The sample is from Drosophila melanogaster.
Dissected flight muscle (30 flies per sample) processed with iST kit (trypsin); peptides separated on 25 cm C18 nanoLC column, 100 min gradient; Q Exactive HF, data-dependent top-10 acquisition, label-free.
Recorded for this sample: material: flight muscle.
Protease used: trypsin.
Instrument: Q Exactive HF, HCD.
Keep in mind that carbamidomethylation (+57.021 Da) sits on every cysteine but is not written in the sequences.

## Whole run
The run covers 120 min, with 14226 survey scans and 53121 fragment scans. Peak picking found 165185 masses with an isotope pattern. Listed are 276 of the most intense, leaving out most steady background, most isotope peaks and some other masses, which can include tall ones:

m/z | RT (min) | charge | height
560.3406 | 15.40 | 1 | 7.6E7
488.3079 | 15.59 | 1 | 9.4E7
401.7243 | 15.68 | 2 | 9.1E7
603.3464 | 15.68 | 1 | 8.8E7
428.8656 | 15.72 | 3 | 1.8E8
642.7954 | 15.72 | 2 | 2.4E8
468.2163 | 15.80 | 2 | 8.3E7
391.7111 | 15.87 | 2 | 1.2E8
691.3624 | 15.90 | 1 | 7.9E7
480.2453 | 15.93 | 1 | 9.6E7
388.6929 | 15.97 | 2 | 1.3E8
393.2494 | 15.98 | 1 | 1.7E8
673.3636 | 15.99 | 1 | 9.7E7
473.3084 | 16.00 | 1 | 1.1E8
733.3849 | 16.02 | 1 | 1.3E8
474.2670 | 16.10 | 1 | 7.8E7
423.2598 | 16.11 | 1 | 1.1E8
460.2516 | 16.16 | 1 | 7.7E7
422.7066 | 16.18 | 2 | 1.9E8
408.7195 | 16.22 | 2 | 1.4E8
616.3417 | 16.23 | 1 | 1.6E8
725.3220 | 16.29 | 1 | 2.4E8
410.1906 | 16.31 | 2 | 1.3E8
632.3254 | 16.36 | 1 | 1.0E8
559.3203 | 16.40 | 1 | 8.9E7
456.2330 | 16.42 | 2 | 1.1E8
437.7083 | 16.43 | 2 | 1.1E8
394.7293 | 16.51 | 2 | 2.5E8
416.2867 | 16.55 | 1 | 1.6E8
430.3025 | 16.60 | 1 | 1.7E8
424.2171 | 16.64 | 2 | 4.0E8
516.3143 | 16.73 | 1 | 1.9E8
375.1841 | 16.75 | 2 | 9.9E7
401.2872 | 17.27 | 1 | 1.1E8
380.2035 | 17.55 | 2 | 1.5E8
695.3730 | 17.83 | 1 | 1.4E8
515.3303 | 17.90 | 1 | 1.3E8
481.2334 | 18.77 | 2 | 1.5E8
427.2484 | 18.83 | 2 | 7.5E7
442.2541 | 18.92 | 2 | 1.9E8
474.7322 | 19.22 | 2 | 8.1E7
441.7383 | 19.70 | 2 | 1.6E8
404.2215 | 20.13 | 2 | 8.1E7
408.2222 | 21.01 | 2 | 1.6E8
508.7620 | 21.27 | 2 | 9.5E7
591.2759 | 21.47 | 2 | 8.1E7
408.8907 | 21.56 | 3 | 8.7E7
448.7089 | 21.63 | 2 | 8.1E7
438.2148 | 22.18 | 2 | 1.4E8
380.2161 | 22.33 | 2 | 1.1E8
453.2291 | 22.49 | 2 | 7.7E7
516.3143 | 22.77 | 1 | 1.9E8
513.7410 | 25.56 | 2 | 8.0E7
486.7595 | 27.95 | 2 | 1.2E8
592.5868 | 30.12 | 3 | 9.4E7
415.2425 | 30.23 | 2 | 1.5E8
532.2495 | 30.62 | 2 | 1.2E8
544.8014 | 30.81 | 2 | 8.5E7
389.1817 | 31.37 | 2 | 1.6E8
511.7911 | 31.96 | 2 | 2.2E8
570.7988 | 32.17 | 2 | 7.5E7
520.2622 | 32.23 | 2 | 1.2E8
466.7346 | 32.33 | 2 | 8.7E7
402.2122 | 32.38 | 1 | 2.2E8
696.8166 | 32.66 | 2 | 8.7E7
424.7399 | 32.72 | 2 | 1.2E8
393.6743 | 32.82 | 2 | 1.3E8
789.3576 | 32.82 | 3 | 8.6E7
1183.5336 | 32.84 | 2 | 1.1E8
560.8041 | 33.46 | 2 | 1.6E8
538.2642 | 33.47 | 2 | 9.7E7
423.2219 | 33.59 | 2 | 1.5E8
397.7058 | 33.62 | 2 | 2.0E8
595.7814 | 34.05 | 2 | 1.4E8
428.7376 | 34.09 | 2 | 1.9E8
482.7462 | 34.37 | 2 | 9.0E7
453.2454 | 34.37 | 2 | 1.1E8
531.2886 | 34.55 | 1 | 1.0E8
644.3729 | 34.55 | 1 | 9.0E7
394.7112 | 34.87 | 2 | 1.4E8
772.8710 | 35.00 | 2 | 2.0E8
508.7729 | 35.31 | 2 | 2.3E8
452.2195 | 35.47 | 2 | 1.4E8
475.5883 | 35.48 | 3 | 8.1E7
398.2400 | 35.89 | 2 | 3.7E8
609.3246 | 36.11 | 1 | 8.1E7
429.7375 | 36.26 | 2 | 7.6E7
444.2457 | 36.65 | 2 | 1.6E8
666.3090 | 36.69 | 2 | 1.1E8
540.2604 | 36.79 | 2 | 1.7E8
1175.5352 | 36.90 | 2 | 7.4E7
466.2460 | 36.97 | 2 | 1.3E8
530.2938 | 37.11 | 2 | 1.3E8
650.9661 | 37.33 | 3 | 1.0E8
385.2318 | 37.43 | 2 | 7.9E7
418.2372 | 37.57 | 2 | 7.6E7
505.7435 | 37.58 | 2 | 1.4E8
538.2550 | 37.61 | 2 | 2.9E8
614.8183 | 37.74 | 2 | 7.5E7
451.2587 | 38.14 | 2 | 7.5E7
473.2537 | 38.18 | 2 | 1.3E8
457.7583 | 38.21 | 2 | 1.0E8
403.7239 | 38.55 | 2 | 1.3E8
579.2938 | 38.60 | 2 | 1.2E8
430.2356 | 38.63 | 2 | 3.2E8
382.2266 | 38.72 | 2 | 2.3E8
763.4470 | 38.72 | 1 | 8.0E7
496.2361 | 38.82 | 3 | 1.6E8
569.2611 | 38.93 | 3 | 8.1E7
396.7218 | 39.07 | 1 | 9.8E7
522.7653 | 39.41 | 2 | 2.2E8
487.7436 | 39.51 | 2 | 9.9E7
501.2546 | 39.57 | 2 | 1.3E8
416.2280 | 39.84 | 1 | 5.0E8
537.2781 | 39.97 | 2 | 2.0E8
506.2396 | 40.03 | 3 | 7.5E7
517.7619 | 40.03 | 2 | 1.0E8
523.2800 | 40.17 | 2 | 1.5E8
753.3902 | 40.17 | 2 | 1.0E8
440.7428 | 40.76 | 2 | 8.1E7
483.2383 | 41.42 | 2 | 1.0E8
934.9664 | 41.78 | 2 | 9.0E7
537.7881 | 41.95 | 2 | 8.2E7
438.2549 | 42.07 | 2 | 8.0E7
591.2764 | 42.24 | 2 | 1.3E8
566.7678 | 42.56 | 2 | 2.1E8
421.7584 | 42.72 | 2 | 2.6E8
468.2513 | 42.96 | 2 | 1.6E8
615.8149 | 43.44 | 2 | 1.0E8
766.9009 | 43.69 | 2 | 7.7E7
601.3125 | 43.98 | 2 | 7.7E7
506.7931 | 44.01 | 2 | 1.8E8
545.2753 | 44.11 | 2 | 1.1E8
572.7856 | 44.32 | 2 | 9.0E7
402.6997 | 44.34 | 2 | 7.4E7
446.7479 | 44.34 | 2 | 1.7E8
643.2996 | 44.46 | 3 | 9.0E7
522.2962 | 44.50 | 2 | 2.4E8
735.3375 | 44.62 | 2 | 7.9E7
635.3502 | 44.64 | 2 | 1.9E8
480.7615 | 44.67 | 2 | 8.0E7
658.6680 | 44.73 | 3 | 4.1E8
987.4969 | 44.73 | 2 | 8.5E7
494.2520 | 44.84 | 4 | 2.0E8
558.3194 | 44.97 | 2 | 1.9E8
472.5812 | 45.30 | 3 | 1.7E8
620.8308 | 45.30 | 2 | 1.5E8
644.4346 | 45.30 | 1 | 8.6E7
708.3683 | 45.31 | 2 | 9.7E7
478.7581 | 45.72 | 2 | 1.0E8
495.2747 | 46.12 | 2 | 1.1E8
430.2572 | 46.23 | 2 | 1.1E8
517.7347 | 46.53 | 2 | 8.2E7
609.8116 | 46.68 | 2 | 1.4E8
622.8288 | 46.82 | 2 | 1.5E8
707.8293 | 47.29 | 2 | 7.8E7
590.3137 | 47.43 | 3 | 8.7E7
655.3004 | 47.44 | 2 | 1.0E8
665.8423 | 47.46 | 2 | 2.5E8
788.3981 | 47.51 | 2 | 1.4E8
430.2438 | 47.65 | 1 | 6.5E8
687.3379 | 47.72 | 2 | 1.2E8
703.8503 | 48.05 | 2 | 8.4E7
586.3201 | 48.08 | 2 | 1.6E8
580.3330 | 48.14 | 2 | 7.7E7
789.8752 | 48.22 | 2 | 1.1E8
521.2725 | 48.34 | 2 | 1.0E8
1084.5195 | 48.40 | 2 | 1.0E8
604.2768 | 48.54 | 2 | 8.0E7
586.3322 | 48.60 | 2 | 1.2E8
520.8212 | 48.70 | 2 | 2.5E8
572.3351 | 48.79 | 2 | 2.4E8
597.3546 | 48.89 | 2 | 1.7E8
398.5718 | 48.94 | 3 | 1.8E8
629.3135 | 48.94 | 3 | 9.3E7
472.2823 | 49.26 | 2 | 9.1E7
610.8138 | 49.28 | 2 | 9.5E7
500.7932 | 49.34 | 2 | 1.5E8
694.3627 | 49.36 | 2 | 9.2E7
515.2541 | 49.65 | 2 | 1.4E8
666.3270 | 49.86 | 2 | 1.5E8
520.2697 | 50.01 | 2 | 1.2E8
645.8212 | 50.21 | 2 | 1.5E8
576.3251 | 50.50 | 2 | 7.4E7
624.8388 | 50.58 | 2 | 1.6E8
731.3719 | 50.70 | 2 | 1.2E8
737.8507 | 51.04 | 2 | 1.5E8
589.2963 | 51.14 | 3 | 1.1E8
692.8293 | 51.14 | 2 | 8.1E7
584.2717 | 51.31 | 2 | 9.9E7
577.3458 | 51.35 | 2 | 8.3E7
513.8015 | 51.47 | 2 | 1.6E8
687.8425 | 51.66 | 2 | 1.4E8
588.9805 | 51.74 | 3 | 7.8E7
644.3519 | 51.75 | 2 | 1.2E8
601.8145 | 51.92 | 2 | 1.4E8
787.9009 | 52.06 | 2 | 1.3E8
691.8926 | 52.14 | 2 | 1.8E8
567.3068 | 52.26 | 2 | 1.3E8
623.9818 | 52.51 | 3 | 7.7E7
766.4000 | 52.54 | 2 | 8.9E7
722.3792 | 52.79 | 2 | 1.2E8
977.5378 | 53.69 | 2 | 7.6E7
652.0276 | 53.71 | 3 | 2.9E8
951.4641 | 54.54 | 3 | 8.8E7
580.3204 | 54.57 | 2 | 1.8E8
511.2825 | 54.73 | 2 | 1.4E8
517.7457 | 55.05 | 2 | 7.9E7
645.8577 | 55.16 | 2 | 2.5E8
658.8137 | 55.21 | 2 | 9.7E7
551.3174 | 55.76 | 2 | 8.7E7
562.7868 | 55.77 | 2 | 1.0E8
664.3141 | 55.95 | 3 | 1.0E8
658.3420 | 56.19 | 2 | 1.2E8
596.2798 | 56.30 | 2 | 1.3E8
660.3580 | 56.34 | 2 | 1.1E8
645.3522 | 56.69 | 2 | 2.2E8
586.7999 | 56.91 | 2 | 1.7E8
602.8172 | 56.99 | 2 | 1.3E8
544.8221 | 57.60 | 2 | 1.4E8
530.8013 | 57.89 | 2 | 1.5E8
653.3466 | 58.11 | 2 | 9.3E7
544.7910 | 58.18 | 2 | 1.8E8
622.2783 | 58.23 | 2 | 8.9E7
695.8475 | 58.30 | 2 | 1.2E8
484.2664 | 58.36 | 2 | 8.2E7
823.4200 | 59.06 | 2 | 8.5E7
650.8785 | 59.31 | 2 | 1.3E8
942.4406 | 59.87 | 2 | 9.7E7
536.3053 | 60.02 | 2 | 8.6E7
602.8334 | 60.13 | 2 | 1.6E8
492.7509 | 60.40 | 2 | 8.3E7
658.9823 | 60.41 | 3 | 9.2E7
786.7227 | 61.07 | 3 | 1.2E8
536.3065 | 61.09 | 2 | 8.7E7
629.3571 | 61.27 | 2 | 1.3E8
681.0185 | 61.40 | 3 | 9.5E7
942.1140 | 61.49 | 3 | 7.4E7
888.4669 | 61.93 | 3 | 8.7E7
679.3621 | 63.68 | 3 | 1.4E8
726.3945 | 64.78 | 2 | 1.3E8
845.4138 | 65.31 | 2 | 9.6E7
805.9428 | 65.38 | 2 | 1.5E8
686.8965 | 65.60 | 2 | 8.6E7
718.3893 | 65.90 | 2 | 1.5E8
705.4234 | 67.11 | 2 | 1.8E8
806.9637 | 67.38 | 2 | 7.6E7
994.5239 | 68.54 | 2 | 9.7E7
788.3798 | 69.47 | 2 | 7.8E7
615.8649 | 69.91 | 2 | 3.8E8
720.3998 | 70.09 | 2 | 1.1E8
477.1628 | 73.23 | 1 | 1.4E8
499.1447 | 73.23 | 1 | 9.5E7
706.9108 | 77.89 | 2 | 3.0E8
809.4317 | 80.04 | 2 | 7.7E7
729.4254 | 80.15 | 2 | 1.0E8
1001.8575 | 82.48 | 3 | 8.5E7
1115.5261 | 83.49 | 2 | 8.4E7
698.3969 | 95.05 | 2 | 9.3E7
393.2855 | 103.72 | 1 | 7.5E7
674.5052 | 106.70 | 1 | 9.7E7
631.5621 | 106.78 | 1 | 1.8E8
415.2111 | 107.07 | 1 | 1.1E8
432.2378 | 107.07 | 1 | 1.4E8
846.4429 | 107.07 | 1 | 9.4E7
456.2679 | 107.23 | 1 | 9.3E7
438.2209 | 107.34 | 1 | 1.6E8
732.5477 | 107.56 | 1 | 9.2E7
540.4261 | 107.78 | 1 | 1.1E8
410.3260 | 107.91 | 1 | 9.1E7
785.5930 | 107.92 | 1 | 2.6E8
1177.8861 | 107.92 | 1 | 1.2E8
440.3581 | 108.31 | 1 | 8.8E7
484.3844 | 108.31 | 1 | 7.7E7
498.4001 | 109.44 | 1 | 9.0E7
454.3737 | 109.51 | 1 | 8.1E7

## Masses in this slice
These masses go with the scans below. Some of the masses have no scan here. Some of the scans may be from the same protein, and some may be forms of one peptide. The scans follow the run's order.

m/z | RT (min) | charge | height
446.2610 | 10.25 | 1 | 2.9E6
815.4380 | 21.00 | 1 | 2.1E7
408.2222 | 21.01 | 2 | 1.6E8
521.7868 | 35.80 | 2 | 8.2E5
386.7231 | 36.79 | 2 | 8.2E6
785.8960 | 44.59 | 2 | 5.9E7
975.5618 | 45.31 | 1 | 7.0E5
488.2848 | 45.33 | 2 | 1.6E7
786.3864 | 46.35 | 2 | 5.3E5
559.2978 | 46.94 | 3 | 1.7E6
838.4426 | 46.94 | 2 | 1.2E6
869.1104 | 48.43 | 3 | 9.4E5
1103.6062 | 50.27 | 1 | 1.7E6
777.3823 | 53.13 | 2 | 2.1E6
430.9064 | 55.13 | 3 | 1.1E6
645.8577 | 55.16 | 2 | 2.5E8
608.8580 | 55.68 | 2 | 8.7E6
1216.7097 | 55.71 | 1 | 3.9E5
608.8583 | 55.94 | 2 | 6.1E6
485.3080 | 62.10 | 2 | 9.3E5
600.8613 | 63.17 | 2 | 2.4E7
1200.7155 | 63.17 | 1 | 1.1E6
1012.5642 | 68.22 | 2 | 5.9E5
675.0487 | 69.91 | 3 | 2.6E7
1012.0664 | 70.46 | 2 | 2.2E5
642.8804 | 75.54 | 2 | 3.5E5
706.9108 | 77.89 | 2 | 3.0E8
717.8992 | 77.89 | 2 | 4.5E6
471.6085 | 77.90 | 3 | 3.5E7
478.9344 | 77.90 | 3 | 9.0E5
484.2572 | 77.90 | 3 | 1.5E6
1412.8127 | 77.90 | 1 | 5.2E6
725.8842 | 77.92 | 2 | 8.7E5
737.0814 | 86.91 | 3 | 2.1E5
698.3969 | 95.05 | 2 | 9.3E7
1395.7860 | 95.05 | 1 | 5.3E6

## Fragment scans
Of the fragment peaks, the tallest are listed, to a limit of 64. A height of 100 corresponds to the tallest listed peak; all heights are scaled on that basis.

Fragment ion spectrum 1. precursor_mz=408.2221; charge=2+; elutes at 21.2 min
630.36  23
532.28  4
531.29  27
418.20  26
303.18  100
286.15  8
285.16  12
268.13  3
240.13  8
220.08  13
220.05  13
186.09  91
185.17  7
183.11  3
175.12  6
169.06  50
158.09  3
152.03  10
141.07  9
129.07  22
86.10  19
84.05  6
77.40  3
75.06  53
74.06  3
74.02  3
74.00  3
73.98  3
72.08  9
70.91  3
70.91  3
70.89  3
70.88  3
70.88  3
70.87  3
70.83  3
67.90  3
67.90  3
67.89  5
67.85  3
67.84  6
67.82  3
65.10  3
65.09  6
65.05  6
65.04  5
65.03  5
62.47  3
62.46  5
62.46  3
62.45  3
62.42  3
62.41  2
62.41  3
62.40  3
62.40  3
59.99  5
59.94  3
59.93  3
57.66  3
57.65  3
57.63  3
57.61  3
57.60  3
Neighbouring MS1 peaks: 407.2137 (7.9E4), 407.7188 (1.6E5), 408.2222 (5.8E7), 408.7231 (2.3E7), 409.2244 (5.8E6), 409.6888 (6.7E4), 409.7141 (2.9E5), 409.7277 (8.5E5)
Match: GQVIDQR
Posterior probability: 0.98
Other candidates: none close
Explained peaks: y2 at 303.18; b2 at 186.09; b2-NH3 at 169.06; y4 at 531.29; y3 at 418.20; y5 at 630.36; Imm-L/I at 86.10; b3 at 285.16; Imm-V at 72.08; y2-NH3 at 286.15; Imm-Q-NH3 at 84.05; y1 at 175.12; a2 at 158.09; b3-NH3 at 268.13

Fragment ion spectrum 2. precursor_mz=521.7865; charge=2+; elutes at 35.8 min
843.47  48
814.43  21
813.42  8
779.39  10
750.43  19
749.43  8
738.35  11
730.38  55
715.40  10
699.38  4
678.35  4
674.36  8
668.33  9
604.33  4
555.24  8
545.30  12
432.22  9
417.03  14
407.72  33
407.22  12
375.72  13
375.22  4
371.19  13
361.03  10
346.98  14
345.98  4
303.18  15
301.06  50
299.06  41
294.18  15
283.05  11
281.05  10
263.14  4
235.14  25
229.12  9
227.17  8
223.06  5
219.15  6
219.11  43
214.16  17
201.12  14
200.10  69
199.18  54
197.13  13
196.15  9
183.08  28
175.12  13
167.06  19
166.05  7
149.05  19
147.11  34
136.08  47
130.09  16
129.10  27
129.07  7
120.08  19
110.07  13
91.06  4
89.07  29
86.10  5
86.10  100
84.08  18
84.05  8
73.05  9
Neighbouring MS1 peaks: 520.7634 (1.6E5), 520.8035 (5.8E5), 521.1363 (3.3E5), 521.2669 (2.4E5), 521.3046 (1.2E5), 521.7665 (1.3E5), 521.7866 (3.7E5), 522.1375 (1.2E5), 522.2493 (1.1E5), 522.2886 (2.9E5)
Match: AQIGQIEQR
Posterior probability: 0.99
Other candidates: none close
Explained peaks: Imm-L/I at 86.10; b2 at 200.10; y6 at 730.38; y7 at 843.47; b2-NH3 at 183.08; y2 at 303.18; y1 at 175.12; internal-QIE at 371.19; y4 at 545.30; y3 at 432.22; Imm-E-H2O at 84.05

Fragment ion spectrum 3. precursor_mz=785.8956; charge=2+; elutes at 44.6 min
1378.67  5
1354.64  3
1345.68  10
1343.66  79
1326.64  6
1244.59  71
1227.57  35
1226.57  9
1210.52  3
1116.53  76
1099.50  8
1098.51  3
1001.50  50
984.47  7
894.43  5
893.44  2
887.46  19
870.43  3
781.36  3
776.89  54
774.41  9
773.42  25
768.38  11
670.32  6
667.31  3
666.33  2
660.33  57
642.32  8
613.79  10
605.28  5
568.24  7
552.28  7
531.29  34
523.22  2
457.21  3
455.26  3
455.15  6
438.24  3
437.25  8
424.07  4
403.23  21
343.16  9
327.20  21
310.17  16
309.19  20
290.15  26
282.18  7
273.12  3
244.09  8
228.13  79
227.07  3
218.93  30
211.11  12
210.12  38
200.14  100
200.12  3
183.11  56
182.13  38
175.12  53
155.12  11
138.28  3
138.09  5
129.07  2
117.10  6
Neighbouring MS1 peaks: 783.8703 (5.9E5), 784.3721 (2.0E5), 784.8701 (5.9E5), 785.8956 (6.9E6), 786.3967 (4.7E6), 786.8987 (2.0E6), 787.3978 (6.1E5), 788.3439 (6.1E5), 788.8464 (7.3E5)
Match: QVVQDNNIEQIDR
Posterior probability: 0.99
Other candidates: none close
Explained peaks: a2 at 200.14; y11 at 1343.66; b2 at 228.13; y9 at 1116.53; y10 at 1244.59; y5 at 660.33; precursor-H2O^2+ at 776.89; y1 at 175.12; y8 at 1001.50; b2-H2O at 210.12; y10-NH3 at 1227.57; y4 at 531.29; y2 at 290.15; y6 at 773.42; y3 at 403.23; b3 at 327.20; b3-H2O at 309.19; y7 at 887.46; b3-NH3 at 310.17; b2-NH3 at 211.11; y10-H2O^2+ at 613.79; internal-VQD at 343.16; y10-H2O at 1226.57; b4-H2O at 437.25; internal-QD at 244.09; y9-NH3 at 1099.50; y5-H2O at 642.32; b5-H2O at 552.28; y8-NH3 at 984.47; y11-NH3 at 1326.64; b8-NH3 at 894.43; b12-H2O at 1378.67; internal-VQDN at 457.21; b4 at 455.26; b4-NH3 at 438.24; y7-NH3 at 870.43; b6-NH3 at 667.31; y2-NH3 at 273.12; b6-H2O at 666.33

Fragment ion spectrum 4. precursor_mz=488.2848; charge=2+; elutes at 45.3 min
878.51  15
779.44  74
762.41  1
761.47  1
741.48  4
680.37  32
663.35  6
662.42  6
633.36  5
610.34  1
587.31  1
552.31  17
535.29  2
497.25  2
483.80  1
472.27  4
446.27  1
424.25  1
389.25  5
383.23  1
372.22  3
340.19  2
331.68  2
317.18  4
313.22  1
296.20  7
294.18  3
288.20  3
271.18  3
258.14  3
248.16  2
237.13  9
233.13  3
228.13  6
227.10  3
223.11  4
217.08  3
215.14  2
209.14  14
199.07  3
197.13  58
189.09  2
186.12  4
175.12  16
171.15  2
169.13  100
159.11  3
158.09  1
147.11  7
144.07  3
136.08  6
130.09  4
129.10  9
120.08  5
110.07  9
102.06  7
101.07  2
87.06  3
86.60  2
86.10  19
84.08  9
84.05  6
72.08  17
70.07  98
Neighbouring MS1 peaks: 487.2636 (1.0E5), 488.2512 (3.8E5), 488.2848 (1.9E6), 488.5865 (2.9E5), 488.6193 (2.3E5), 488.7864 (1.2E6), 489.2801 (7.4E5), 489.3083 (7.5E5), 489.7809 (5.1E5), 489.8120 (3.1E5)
Match: PVVQYTLR
Posterior probability: 0.99
Other candidates: none close
Explained peaks: a2 at 169.13; Imm-P at 70.07; y6 at 779.44; b2 at 197.13; y5 at 680.37; Imm-L/I at 86.10; y4 at 552.31; Imm-V at 72.08; y1 at 175.12; y7 at 878.51; b3 at 296.20; Imm-Y at 136.08; Imm-Q-NH3 at 84.05; internal-VQ at 228.13; y5-NH3 at 663.35; y3 at 389.25; y2 at 288.20; y3-NH3 at 372.22; y2-NH3 at 271.18; internal-TL at 215.14; Imm-Q at 101.07; y5-H2O^2+ at 331.68; y4-NH3 at 535.29; b4 at 424.25; y6-NH3 at 762.41; y1-NH3 at 158.09

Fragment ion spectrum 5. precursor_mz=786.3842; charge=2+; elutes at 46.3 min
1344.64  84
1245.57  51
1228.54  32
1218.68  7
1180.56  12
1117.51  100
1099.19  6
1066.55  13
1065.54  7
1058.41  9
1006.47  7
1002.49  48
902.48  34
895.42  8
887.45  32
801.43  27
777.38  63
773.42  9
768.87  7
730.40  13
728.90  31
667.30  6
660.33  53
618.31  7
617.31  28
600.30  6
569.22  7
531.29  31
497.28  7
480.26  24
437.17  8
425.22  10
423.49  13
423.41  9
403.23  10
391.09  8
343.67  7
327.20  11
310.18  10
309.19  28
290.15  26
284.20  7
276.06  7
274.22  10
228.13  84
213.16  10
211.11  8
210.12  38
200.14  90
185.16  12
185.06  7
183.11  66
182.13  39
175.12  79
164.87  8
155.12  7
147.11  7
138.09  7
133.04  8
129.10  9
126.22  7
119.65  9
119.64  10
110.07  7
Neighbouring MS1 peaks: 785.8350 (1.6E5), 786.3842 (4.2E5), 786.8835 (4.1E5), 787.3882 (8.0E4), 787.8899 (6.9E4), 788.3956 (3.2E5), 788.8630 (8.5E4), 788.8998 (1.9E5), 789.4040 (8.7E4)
Compared with scan 3, this peptide measures about 0.98 Da heavier. Shared peaks include scan 3's b3, y1, y2, y3, y4, y5, y6 and y7. Shifted by that mass: scan 3's y8 to 1002.49, y9 to 1117.51, y10 to 1245.57, y11 to 1344.64.
Match: QVVQDN(+0.98)NIEQIDR
Posterior probability: 0.98
Other candidates: none close
Explained peaks: y9 at 1117.51; a2 at 200.14; b2 at 228.13; y11 at 1344.64; y1 at 175.12; precursor-H2O^2+ at 777.38; y5 at 660.33; y10 at 1245.57; y8 at 1002.49; b2-H2O at 210.12; y10-NH3 at 1228.54; y7 at 887.45; y4 at 531.29; b3-H2O at 309.19; y2 at 290.15; b3 at 327.20; y3 at 403.23; b3-NH3 at 310.18; y6 at 773.42; b8-NH3 at 895.42; b2-NH3 at 211.11; b6-H2O at 667.30

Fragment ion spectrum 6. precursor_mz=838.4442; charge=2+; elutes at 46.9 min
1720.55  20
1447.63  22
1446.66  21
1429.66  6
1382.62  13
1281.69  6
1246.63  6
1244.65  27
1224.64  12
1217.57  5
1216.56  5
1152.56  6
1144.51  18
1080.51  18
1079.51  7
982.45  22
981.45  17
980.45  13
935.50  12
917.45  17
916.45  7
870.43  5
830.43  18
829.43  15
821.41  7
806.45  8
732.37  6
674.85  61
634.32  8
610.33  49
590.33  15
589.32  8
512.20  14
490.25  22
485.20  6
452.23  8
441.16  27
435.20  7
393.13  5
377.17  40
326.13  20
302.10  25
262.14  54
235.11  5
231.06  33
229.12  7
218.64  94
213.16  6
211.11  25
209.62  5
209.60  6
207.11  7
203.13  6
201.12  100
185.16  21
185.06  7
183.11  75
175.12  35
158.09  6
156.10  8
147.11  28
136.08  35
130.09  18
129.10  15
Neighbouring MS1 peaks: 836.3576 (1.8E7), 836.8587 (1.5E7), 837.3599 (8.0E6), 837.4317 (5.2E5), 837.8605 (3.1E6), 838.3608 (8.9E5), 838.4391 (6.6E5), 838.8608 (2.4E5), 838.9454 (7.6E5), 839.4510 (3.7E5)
Match: IVDEQREQILGGYR
Posterior probability: 0.99
Other candidates: none close
Explained peaks: y11^2+ at 674.85; y10^2+ at 610.33; Imm-Y at 136.08; y1 at 175.12; a2 at 185.16; b8-NH3 at 981.45; precursor-H2O^2+ at 829.43; y8 at 935.50; y7 at 806.45; y4 at 452.23; y4-NH3 at 435.20; y1-NH3 at 158.09; y12^2+ at 732.37; b2 at 213.16; b11 at 1281.69; b7 at 870.43

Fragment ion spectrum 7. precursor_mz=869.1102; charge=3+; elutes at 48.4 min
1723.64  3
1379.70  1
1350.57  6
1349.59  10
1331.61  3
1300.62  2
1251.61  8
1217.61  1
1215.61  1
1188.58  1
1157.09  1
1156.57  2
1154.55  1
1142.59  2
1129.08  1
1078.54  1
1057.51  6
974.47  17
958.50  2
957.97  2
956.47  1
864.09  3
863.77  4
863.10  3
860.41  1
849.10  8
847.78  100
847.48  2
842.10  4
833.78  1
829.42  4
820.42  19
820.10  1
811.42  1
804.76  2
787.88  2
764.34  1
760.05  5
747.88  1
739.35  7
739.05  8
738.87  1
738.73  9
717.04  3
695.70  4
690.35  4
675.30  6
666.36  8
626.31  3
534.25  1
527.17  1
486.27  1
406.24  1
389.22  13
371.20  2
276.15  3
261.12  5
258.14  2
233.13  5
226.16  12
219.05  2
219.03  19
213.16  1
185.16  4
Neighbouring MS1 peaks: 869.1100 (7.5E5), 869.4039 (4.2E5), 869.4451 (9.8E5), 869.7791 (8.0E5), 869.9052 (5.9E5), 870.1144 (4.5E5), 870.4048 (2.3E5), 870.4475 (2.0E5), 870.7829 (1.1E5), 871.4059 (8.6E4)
Match: IVDEQREQILGGYRQEQLQM(+15.99)R
Posterior probability: 0.40
Other candidates: none close
Explained peaks: precursor-CH4SO^3+ at 847.78; b14-H2O^2+ at 820.42; y18^3+ at 760.05; a2 at 185.16; precursor-H2O^3+ at 863.10; b6^2+ at 371.20; b16^2+ at 957.97; b19^2+ at 1142.59; b2 at 213.16; b18^2+ at 1078.54; y19-NH3^2+ at 1188.58; y12-H2O^2+ at 738.87; y12^2+ at 747.88

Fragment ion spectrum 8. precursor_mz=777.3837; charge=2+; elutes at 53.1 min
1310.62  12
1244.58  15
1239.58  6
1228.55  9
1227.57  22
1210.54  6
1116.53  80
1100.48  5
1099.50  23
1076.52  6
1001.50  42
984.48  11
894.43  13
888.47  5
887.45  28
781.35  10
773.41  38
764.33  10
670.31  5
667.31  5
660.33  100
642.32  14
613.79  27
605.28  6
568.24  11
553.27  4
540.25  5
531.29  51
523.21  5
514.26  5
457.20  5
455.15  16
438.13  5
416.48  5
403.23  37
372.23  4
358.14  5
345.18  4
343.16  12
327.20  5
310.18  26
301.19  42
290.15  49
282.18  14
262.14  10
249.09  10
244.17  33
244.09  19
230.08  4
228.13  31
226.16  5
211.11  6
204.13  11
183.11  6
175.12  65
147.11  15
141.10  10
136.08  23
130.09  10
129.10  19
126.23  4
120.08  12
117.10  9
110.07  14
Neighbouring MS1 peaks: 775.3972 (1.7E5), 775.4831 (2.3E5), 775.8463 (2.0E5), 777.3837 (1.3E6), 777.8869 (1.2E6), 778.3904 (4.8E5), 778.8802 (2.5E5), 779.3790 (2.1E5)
Relative to scan 3, the neutral mass is about 17.02 Da lighter. Shared peaks include scan 3's y3, y4, y5, y6, y7, y8, y9 and y10. Shifted by that mass: scan 3's b2 to 211.11, b3 to 310.18.
Match: (-17.03)-QVVQDNNIEQIDR
Posterior probability: 0.99
Other candidates: none close
Explained peaks: y5 at 660.33; y9 at 1116.53; y1 at 175.12; y4 at 531.29; y2 at 290.15; y8 at 1001.50; y6 at 773.41; y3 at 403.23; internal-VQ at 228.13; y7 at 887.45; y10-H2O^2+ at 613.79; b3 at 310.18; y9-NH3 at 1099.50; y10-NH3 at 1227.57; internal-QD at 244.09; y10 at 1244.58; y5-H2O at 642.32; a3 at 282.18; b8 at 894.43; internal-VQD at 343.16; y8-NH3 at 984.48; b7-NH3 at 764.33; b7 at 781.35; a2 at 183.11; b2 at 211.11; b6 at 667.31; internal-VQDN at 457.20; y4-NH3 at 514.26; internal-VVQ at 327.20; internal-QDN at 358.14; b5 at 553.27; internal-DN at 230.08

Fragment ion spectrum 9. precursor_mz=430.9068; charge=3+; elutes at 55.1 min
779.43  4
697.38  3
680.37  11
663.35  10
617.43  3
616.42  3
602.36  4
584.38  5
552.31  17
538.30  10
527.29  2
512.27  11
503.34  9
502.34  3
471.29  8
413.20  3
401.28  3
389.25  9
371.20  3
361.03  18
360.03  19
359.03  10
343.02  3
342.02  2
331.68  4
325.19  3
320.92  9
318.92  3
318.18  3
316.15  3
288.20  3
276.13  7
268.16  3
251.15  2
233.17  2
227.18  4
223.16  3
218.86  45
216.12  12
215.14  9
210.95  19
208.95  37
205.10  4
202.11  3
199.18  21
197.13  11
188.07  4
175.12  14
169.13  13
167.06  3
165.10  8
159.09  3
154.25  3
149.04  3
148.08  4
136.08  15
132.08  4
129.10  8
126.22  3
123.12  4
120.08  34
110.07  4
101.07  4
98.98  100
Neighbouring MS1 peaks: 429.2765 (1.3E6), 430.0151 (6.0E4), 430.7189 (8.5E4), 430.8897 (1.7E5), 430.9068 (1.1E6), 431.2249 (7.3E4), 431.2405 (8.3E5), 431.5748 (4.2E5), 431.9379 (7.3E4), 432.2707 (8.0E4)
Compared with scan 4, this peptide measures about 315.14 Da heavier. Recurring here: that scan's y1, y2, y3, y4, y5 and y6. Shifted by that mass: scan 4's b2 to 512.27 (b5 here).
Match: LSDPVVQYTLR
Posterior probability: 0.99
Other candidates: none close
Explained peaks: y4 at 552.31; Imm-Y at 136.08; y1 at 175.12; y5 at 680.37; b5 at 512.27; y5-NH3 at 663.35; y3 at 389.25; Imm-Q at 101.07; y5-H2O^2+ at 331.68; y6 at 779.43; y2 at 288.20; b4 at 413.20

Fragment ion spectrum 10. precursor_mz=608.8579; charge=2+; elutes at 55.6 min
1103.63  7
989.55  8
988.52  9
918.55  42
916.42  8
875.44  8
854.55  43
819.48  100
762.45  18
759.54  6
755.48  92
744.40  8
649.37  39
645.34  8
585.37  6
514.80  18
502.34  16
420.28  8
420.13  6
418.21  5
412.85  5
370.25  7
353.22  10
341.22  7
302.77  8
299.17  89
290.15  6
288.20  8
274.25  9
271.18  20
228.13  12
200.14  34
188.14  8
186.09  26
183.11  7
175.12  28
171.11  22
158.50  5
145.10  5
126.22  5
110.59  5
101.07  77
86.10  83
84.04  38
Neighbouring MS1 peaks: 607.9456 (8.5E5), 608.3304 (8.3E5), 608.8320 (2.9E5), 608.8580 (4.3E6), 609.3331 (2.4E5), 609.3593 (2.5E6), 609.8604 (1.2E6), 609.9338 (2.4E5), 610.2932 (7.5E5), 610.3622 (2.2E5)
Match: LGQVGIM(+15.99)TIIR
Posterior probability: 0.99
Other candidates: none close
Explained peaks: y7 at 819.48; y7-CH4SO at 755.48; b3 at 299.17; Imm-L/I at 86.10; Imm-Q at 101.07; y8-CH4SO at 854.55; y8 at 918.55; y5 at 649.37; Imm-Q-NH3 at 84.04; y1 at 175.12; internal-GQ at 186.09; b2 at 171.11; a3 at 271.18; y6 at 762.45; y9-H2O^2+ at 514.80; y4 at 502.34; y2 at 288.20; y10 at 1103.63; y5-CH4SO at 585.37
Apparently also in the isolation window: NILMVANEVGR, 2+, precursor 608.33. Ions: b2 at 228.13; b3 at 341.22; y7 at 744.40; y8 at 875.44; y9 at 988.52

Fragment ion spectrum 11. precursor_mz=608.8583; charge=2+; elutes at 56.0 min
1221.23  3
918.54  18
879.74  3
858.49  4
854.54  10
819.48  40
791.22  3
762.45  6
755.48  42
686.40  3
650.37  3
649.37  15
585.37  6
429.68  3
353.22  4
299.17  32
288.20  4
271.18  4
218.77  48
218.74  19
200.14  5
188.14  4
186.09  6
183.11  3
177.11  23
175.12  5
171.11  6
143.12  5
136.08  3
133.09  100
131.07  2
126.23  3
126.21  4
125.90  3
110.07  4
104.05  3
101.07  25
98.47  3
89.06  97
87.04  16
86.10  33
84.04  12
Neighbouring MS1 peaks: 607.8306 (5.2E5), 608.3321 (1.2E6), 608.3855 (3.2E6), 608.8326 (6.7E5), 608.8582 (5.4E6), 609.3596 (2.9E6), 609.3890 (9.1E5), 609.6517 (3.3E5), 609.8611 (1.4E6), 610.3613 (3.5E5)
Same precursor as scan 10 and at about the same time. The peaks in common include scan 10's b2, b3, y1, y2, y5, y6, y7 and y8.
Match: LGQVGIM(+15.99)TIIR
Posterior probability: 0.99
Other candidates: none close
Explained peaks: y7-CH4SO at 755.48; y7 at 819.48; Imm-L/I at 86.10; b3 at 299.17; Imm-Q at 101.07; y8 at 918.54; y5 at 649.37; Imm-Q-NH3 at 84.04; y8-CH4SO at 854.54; y6 at 762.45; b2 at 171.11; y5-CH4SO at 585.37; y1 at 175.12; a2 at 143.12; a3 at 271.18; y2 at 288.20; Imm-M at 104.05

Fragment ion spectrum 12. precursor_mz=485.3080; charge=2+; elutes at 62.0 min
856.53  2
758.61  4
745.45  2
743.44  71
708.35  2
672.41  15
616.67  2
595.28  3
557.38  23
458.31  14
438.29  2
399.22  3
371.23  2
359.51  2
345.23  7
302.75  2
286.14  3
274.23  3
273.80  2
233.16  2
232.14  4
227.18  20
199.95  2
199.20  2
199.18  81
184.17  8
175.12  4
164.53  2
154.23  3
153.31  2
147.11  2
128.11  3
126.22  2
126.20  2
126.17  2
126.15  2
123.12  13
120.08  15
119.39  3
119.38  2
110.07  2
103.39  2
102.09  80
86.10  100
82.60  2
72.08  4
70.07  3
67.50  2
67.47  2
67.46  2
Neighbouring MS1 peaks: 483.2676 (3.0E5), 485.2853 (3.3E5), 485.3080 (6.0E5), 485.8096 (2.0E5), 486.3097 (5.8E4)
Match: LIADVLLGR
Posterior probability: 0.99
Other candidates: none close
Explained peaks: Imm-L/I at 86.10; a2 at 199.18; y7 at 743.44; y5 at 557.38; b2 at 227.18; y6 at 672.41; y4 at 458.31; y3 at 345.23; Imm-V at 72.08; y2 at 232.14; y1 at 175.12; internal-ADV at 286.14; internal-IADV at 399.22; y8 at 856.53

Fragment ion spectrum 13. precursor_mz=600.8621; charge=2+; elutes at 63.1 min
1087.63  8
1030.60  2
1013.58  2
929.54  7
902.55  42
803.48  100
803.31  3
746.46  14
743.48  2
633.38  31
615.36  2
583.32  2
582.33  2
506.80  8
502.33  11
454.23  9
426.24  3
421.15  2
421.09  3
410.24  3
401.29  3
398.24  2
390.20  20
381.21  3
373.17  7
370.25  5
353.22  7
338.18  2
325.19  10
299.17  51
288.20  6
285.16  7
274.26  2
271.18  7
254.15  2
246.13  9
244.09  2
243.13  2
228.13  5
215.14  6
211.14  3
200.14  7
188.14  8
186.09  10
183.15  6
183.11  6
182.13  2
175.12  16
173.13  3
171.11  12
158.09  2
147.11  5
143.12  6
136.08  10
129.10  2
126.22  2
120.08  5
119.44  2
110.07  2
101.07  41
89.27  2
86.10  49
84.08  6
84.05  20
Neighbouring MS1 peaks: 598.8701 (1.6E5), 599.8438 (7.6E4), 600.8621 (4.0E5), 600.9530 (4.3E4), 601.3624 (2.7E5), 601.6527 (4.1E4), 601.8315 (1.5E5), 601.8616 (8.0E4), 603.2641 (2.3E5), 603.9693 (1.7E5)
Relative to scan 10, this peptide measures about 15.99 Da lighter. Shared peaks include scan 10's b2, b3, y1, y2 and y4. Shifted by that mass: that scan's y5 to 633.38, y6 to 746.46, y7 to 803.48, y8 to 902.55, y10 to 1087.63.
Match: LGQVGIMTIIR
Posterior probability: 0.99
Other candidates: none close
Explained peaks: y7 at 803.48; b3 at 299.17; Imm-L/I at 86.10; y8 at 902.55; Imm-Q at 101.07; y5 at 633.38; Imm-Q-NH3 at 84.05; y1 at 175.12; y6 at 746.46; b2 at 171.11; y4 at 502.33; internal-GQ at 186.09; y9-H2O^2+ at 506.80; y10 at 1087.63; internal-GQV at 285.16; a3 at 271.18; internal-QV-CO at 200.14; y2 at 288.20; internal-TI at 215.14; a2 at 143.12; a4 at 370.25; internal-QV at 228.13; b4-NH3 at 381.21; y3 at 401.29; y9 at 1030.60; y9-NH3 at 1013.58; y5-H2O at 615.36; b4 at 398.24; y1-NH3 at 158.09

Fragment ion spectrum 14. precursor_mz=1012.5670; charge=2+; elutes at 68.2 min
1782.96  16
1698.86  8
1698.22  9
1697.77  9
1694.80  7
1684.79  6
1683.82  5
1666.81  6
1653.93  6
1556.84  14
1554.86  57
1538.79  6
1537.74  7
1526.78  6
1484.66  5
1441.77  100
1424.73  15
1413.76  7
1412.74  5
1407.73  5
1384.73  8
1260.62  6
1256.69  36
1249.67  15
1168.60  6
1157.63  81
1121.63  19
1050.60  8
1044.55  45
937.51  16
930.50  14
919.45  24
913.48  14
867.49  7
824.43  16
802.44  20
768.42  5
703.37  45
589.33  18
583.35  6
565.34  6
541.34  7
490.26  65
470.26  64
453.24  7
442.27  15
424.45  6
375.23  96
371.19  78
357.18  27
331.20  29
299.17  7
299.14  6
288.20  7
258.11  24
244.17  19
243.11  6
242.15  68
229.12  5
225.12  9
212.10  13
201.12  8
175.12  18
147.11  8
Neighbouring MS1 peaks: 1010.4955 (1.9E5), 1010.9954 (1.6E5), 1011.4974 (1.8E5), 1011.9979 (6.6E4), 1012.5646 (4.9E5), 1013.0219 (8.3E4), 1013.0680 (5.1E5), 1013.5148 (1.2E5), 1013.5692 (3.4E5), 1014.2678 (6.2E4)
Match: IQEVIGQVLNQVNVN(+0.98)SLR
Posterior probability: 0.99
Other candidates: none close
Explained peaks: y13 at 1441.77; y3 at 375.23; y10 at 1157.63; b3 at 371.19; b2 at 242.15; y4 at 490.26; b4 at 470.26; y14 at 1554.86; y9 at 1044.55; y6 at 703.37; y11 at 1256.69; internal-QEV at 357.18; internal-QE at 258.11; y7 at 802.44; y1 at 175.12; y5 at 589.33; y16 at 1782.96; a4 at 442.27; y8 at 930.50; y8-NH3 at 913.48; b2-NH3 at 225.12; internal-SL at 201.12; internal-IGQ at 299.17; b4-NH3 at 453.24; b8 at 867.49; y2 at 288.20; y15 at 1653.93; b5 at 583.35; internal-NQ at 243.11; b7 at 768.42; internal-EV at 229.12

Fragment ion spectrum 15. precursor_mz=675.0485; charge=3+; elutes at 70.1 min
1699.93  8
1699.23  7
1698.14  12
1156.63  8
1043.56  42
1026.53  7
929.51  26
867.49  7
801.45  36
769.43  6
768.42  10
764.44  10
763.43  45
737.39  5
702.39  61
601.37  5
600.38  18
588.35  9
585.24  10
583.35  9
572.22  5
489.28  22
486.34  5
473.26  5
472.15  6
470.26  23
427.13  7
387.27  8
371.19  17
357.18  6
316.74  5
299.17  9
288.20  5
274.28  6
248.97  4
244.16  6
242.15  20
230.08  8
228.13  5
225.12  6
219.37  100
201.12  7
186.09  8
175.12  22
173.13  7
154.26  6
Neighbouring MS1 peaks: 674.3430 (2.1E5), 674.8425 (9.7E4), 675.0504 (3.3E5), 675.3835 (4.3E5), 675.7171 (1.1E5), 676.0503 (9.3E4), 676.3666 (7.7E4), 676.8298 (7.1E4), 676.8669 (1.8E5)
Compared with scan 14, this peptide measures about 1.00 Da lighter. The peaks in common include that scan's b2, b3, b4, b5, b7, b8, y1 and y2. Shifted by that mass: scan 14's y4 to 489.28, y5 to 588.35, y6 to 702.39, y7 to 801.45, y8 to 929.51.
Match: IQEVIGQVLNQVNVNSLR
Posterior probability: 0.99
Other candidates: none close
Explained peaks: y6 at 702.39; y9 at 1043.56; y7 at 801.45; y8 at 929.51; b4 at 470.26; y4 at 489.28; y1 at 175.12; b2 at 242.15; b3 at 371.19; b7 at 768.42; internal-IGQ at 299.17; y5 at 588.35; b5 at 583.35; y10 at 1156.63; internal-GQ at 186.09; y9-NH3 at 1026.53; internal-SL at 201.12; b8 at 867.49; internal-SL-CO at 173.13; internal-QEV at 357.18; b2-NH3 at 225.12; y2 at 288.20; internal-QV at 228.13

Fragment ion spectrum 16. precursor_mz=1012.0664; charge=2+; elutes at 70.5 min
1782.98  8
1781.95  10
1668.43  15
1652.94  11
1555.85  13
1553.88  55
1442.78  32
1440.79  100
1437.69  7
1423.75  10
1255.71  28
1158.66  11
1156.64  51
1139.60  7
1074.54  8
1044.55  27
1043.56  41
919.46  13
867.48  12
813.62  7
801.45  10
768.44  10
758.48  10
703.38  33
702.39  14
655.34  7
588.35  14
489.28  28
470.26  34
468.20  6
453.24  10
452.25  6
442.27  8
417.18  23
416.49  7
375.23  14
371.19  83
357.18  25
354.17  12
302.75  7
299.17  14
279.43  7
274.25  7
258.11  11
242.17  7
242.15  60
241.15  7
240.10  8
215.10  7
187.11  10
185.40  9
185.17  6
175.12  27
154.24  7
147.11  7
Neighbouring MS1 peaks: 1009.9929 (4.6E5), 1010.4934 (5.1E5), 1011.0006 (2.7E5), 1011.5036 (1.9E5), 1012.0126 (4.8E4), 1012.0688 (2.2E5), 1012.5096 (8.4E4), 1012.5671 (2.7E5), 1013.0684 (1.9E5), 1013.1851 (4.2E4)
Same neutral mass as scan 15, in a different charge state and at about the same time. Shared peaks include that scan's b8, y1, y4, y5, y6, y7, y9 and y10.
Match: IQEVIGQVLNQVNVNSLR
Posterior probability: 0.99
Other candidates: none close
Explained peaks: y13 at 1440.79; b3 at 371.19; b2 at 242.15; y14 at 1553.88; y10 at 1156.64; y9 at 1043.56; b4 at 470.26; y4 at 489.28; y11 at 1255.71; y1 at 175.12; internal-QEV at 357.18; y5 at 588.35; y6 at 702.39; internal-IGQ at 299.17; y3 at 375.23; b3-NH3 at 354.17; b8 at 867.48; internal-QE at 258.11; y15 at 1652.94; b4-NH3 at 453.24; y7 at 801.45; y13-NH3 at 1423.75; internal-QE-H2O at 240.10; a4 at 442.27; y10-NH3 at 1139.60; b4-H2O at 452.25

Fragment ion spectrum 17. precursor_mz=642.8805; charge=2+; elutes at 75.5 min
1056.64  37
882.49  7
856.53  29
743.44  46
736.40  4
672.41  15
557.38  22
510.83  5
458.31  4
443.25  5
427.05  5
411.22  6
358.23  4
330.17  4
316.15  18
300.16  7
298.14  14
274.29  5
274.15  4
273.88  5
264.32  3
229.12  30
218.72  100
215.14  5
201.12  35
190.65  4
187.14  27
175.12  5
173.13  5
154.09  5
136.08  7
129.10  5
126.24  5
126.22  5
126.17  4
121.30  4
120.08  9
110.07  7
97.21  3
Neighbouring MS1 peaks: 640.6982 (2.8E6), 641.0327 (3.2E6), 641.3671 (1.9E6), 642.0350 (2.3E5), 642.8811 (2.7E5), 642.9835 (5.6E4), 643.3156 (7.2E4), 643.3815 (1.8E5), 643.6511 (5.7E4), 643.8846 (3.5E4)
Compared with scan 12, this peptide measures about 315.14 Da heavier. Shared peaks include scan 12's y1, y4, y5, y6, y7 and y8.
Match: VESLIADVLLGR
Posterior probability: 0.99
Other candidates: none close
Explained peaks: y7 at 743.44; y10 at 1056.64; a2 at 201.12; b2 at 229.12; y8 at 856.53; y5 at 557.38; b3 at 316.15; y6 at 672.41; b3-H2O at 298.14; internal-IAD at 300.16; b4-H2O at 411.22; internal-ESLI at 443.25; y1 at 175.12; y4 at 458.31; internal-ESL at 330.17

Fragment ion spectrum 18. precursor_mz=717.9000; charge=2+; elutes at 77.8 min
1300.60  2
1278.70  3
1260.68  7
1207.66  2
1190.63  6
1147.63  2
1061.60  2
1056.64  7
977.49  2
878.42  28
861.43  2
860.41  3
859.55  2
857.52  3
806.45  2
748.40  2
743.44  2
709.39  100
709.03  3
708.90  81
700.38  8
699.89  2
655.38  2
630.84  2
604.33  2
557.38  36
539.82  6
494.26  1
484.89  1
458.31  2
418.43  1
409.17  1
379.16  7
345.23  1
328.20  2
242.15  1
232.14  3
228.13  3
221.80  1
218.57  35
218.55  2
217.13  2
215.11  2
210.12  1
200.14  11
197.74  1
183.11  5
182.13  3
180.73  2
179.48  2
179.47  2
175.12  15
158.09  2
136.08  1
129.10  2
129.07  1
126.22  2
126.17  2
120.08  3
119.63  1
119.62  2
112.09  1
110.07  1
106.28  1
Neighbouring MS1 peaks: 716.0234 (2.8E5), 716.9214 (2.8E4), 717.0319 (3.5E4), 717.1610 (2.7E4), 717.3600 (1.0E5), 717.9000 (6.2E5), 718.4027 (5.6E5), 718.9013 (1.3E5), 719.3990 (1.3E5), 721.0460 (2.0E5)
Against scan 17, the neutral mass is about 150.04 Da heavier. The peaks in common include that scan's y1, y4, y5, y7 and y10. Shifted by that mass: that scan's b2 to 379.16 (b3 here).
Match: QVESLIADVLLGR plus a sodium ion in place of a proton (+21.982 Da), site not determined
Posterior probability: 0.90
Other candidates: none close
Explained peaks: precursor-NH3^2+ at 709.39; precursor-H2O^2+ at 708.90; y5 at 557.38; b8 at 878.42; y1 at 175.12; a2 at 200.14; b12 at 1260.68; b3 at 379.16; y10 at 1056.64; y11-NH3 at 1190.63; b8-H2O at 860.41; b2 at 228.13; y2 at 232.14; y4 at 458.31; y7 at 743.44; y6-NH3 at 655.38; y1-NH3 at 158.09; b9 at 977.49; y11 at 1207.66; y2-NH3 at 215.11; y3-NH3 at 328.20; b2-H2O at 210.12; Imm-R-NH3 at 112.09; y3 at 345.23

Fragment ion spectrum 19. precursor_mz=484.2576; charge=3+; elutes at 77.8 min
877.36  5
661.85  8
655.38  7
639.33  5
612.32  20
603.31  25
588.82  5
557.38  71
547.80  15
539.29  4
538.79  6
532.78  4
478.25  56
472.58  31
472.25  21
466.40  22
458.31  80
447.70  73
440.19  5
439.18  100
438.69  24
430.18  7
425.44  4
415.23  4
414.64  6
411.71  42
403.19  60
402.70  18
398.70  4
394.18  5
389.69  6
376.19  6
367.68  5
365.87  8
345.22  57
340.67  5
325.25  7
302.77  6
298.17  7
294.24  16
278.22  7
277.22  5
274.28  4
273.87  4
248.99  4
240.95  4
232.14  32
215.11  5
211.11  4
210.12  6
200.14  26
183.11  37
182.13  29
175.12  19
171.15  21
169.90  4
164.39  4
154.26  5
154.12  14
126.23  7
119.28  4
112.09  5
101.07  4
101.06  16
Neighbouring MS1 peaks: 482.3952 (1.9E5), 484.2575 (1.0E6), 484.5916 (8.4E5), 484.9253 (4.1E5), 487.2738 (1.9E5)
Relative to scan 18, the neutral mass is about 15.97 Da heavier. The peaks in common include scan 18's y1, y2, y3, y4 and y5.
Match: QVESLIADVLLGR and a calcium ion in place of two protons (+37.947 Da), position not fixed by the fragments
Posterior probability: 0.90
Other candidates: none close
Explained peaks: y4 at 458.31; y5 at 557.38; y3 at 345.22; precursor-H2O^3+ at 478.25; y2 at 232.14; a2 at 200.14; y11-H2O^2+ at 603.31; y11^2+ at 612.32; y1 at 175.12; y10^2+ at 547.80; y12^2+ at 661.85; y10-H2O^2+ at 538.79; b2-H2O at 210.12; y2-NH3 at 215.11; b8-NH3 at 877.36; Imm-R-NH3 at 112.09; a1 at 101.07; b5-H2O at 539.29; b2-NH3 at 211.11

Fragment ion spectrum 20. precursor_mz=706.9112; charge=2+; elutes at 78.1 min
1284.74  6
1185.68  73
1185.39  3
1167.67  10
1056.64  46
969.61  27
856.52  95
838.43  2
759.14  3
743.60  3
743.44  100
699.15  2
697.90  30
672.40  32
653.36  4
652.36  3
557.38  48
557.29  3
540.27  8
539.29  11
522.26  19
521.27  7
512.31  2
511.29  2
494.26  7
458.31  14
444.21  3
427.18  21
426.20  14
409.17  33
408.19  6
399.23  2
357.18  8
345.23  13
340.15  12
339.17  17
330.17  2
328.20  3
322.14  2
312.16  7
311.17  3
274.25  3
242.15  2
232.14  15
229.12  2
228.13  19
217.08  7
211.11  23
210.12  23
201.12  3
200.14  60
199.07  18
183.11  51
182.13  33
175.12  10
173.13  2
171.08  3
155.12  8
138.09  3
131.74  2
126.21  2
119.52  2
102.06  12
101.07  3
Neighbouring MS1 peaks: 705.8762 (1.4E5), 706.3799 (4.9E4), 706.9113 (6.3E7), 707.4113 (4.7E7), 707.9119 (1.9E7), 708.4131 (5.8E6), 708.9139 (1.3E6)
Compared with scan 18, the neutral mass is about 21.98 Da lighter. The peaks in common include scan 18's b2, y1, y2, y3, y4, y5, y7 and y10. Shifted by that mass: scan 18's b3 to 357.18, y11 to 1185.68.
Match: QVESLIADVLLGR
Posterior probability: 0.99
Other candidates: none close
Explained peaks: y7 at 743.44; y8 at 856.52; y11 at 1185.68; a2 at 200.14; internal-SL-H2O at 183.11; y5 at 557.38; y10 at 1056.64; y6 at 672.40; precursor-H2O^2+ at 697.90; y9 at 969.61; b2-H2O at 210.12; b2-NH3 at 211.11; b4-NH3 at 427.18; b2 at 228.13; internal-ES-H2O at 199.07; b3-H2O at 339.17; y2 at 232.14; y4 at 458.31; b4-H2O at 426.20; y3 at 345.23; b3-NH3 at 340.15; Imm-E at 102.06; b5-H2O at 539.29; y11-H2O at 1167.67; y1 at 175.12; b3 at 357.18; b5-NH3 at 540.27; internal-ES at 217.08; internal-ESL-H2O at 312.16; y12 at 1284.74; b6-NH3 at 653.36; b4 at 444.21; a1 at 101.07; y3-NH3 at 328.20; b5 at 557.29; b6-H2O at 652.36; internal-SL at 201.12; internal-SL-CO at 173.13; internal-ESL at 330.17; b8-H2O at 838.43; internal-VE at 229.12

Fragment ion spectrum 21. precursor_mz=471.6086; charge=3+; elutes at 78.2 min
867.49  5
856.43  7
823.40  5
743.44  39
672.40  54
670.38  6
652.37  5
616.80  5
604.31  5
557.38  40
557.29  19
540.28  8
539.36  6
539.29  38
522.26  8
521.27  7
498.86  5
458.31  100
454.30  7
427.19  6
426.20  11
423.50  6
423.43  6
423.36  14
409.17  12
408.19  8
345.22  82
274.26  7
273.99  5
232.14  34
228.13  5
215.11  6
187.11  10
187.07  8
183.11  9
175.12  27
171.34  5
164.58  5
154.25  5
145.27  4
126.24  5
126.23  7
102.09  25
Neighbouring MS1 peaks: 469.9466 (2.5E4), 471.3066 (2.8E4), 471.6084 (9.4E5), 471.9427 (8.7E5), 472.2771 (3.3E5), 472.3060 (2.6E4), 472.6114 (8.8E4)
Same neutral mass as scan 20, at another charge and at about the same time. Recurring here: scan 20's b5, y1, y2, y3, y4, y5, y6 and y7.
Match: QVESLIADVLLGR
Posterior probability: 0.99
Other candidates: none close
Explained peaks: y4 at 458.31; y3 at 345.22; y6 at 672.40; y5 at 557.38; y7 at 743.44; b5-H2O at 539.29; y2 at 232.14; y1 at 175.12; b5 at 557.29; b4-H2O at 426.20; internal-AD at 187.07; b6 at 670.38; b4-NH3 at 427.19; y2-NH3 at 215.11; b2 at 228.13; b6-H2O at 652.37

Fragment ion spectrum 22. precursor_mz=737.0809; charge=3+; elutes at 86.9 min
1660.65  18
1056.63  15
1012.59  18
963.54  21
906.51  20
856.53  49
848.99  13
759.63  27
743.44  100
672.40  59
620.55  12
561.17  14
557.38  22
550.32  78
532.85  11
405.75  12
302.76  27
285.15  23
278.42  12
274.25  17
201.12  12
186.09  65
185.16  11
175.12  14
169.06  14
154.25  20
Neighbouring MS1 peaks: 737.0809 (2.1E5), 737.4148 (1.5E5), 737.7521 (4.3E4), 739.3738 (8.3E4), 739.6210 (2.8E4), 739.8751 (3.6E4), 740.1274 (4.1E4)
Compared with scan 20, this peptide measures about 796.41 Da heavier. Shared peaks include scan 20's y1, y5, y6, y7, y8 and y10.
Match: GQVIDQRQVESLIADVLLGR
Posterior probability: 0.99
Other candidates: none close
Explained peaks: y7 at 743.44; b2 at 186.09; y6 at 672.40; y8 at 856.53; b3 at 285.15; y5 at 557.38; y16^2+ at 906.51; y18^2+ at 1012.59; y10 at 1056.63; b2-NH3 at 169.06; y1 at 175.12; y15^2+ at 848.99; internal-SL at 201.12

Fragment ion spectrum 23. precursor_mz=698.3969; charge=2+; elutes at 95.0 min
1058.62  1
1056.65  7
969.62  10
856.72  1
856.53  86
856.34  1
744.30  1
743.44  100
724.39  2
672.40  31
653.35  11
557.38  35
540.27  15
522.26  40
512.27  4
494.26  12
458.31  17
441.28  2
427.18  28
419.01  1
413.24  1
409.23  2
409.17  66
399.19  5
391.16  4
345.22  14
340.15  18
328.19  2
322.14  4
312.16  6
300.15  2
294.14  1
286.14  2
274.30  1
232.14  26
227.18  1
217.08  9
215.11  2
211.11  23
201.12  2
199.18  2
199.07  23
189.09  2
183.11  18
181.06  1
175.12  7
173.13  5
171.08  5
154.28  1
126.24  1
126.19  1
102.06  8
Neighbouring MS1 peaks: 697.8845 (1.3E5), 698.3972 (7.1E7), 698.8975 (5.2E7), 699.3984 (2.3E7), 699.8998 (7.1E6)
Against scan 21, the neutral mass is about 17.02 Da lighter. The peaks in common include scan 21's y1, y2, y3, y4, y5, y6 and y7. Shifted by that mass: that scan's b2 to 211.11, b5 to 540.27, b6 to 653.35.
Match: (-17.03)-QVESLIADVLLGR
Posterior probability: 0.99
Other candidates: none close
Explained peaks: y7 at 743.44; y8 at 856.53; b4-H2O at 409.17; b5-H2O at 522.26; y5 at 557.38; y6 at 672.40; b4 at 427.18; y2 at 232.14; internal-ES-H2O at 199.07; b2 at 211.11; b3 at 340.15; a2 at 183.11; y4 at 458.31; b5 at 540.27; y3 at 345.22; b6 at 653.35; y9 at 969.62; internal-ES at 217.08; Imm-E at 102.06; y10 at 1056.65; y1 at 175.12; a3 at 312.16; a4 at 399.19; internal-SL-CO at 173.13; b3-H2O at 322.14; a5 at 512.27; b7 at 724.39; internal-ES-CO at 189.09; internal-IAD at 300.15; internal-ADV at 286.14; y4-NH3 at 441.28; y2-NH3 at 215.11; internal-SL at 201.12; internal-LI-CO at 199.18; internal-LI at 227.18; internal-LIAD at 413.24

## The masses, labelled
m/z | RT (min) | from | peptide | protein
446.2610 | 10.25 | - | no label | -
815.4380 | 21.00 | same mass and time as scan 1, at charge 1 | GQVIDQR | Fbp1
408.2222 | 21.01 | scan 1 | GQVIDQR | Fbp1
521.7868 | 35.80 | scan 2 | AQIGQIEQR | Fbp1
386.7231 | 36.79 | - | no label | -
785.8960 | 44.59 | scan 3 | QVVQDNNIEQIDR | Fbp1
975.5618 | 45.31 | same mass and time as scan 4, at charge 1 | PVVQYTLR | Fbp1
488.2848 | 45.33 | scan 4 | PVVQYTLR | Fbp1
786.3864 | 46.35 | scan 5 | QVVQDN(+0.98)NIEQIDR | Fbp1
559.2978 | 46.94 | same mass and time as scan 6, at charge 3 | IVDEQREQILGGYR | Fbp1
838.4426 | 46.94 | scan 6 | IVDEQREQILGGYR | Fbp1
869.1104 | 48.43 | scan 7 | IVDEQREQILGGYRQEQLQM(+15.99)R (only a guess) | Fbp1, if the peptide is right
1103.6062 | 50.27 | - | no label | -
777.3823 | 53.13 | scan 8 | (-17.03)-QVVQDNNIEQIDR | Fbp1
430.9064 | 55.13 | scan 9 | LSDPVVQYTLR | Fbp1
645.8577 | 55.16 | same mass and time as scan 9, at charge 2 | LSDPVVQYTLR | Fbp1
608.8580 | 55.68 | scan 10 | LGQVGIM(+15.99)TIIR | Fbp1
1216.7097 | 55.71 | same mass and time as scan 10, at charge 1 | LGQVGIM(+15.99)TIIR | Fbp1
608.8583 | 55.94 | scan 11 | LGQVGIM(+15.99)TIIR | Fbp1
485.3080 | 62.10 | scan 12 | LIADVLLGR | Fbp1
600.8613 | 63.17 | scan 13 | LGQVGIMTIIR | Fbp1
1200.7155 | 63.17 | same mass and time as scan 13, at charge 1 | LGQVGIMTIIR | Fbp1
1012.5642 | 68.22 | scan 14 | IQEVIGQVLNQVNVN(+0.98)SLR | Fbp1
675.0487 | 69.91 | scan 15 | IQEVIGQVLNQVNVNSLR | Fbp1
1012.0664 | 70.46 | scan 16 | IQEVIGQVLNQVNVNSLR | Fbp1
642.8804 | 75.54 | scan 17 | VESLIADVLLGR | Fbp1
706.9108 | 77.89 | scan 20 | QVESLIADVLLGR | Fbp1
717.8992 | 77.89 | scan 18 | QVESLIADVLLGR, carrying a sodium ion in place of a proton (+21.982 Da) at an undetermined site | Fbp1
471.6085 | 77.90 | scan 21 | QVESLIADVLLGR | Fbp1
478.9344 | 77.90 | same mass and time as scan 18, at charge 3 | QVESLIADVLLGR with a sodium ion in place of a proton (+21.982 Da); the site is not settled | Fbp1
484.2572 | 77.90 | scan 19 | QVESLIADVLLGR + a calcium ion in place of two protons (+37.947 Da) (site open) | Fbp1
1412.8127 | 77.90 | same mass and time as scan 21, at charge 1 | QVESLIADVLLGR | Fbp1
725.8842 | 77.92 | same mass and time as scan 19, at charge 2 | QVESLIADVLLGR with a calcium ion in place of two protons (+37.947 Da) (unlocalised) | Fbp1
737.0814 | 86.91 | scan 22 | GQVIDQRQVESLIADVLLGR | Fbp1
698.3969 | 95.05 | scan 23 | (-17.03)-QVESLIADVLLGR | Fbp1
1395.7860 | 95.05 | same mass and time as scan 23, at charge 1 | (-17.03)-QVESLIADVLLGR | Fbp1

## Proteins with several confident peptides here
- Scans 1, 2, 3, 4, 5, 6, 8, 9, 10, 11, 12, 13, 14, 15, 16, 17, 18, 19, 20, 21, 22 and 23: 12 peptides of Fat-body protein 1 (Fbp1, Q04691). These scans cover residues 677-747, 754-764 and 769-782 of its 1029 residues. Scan 7 may belong here too.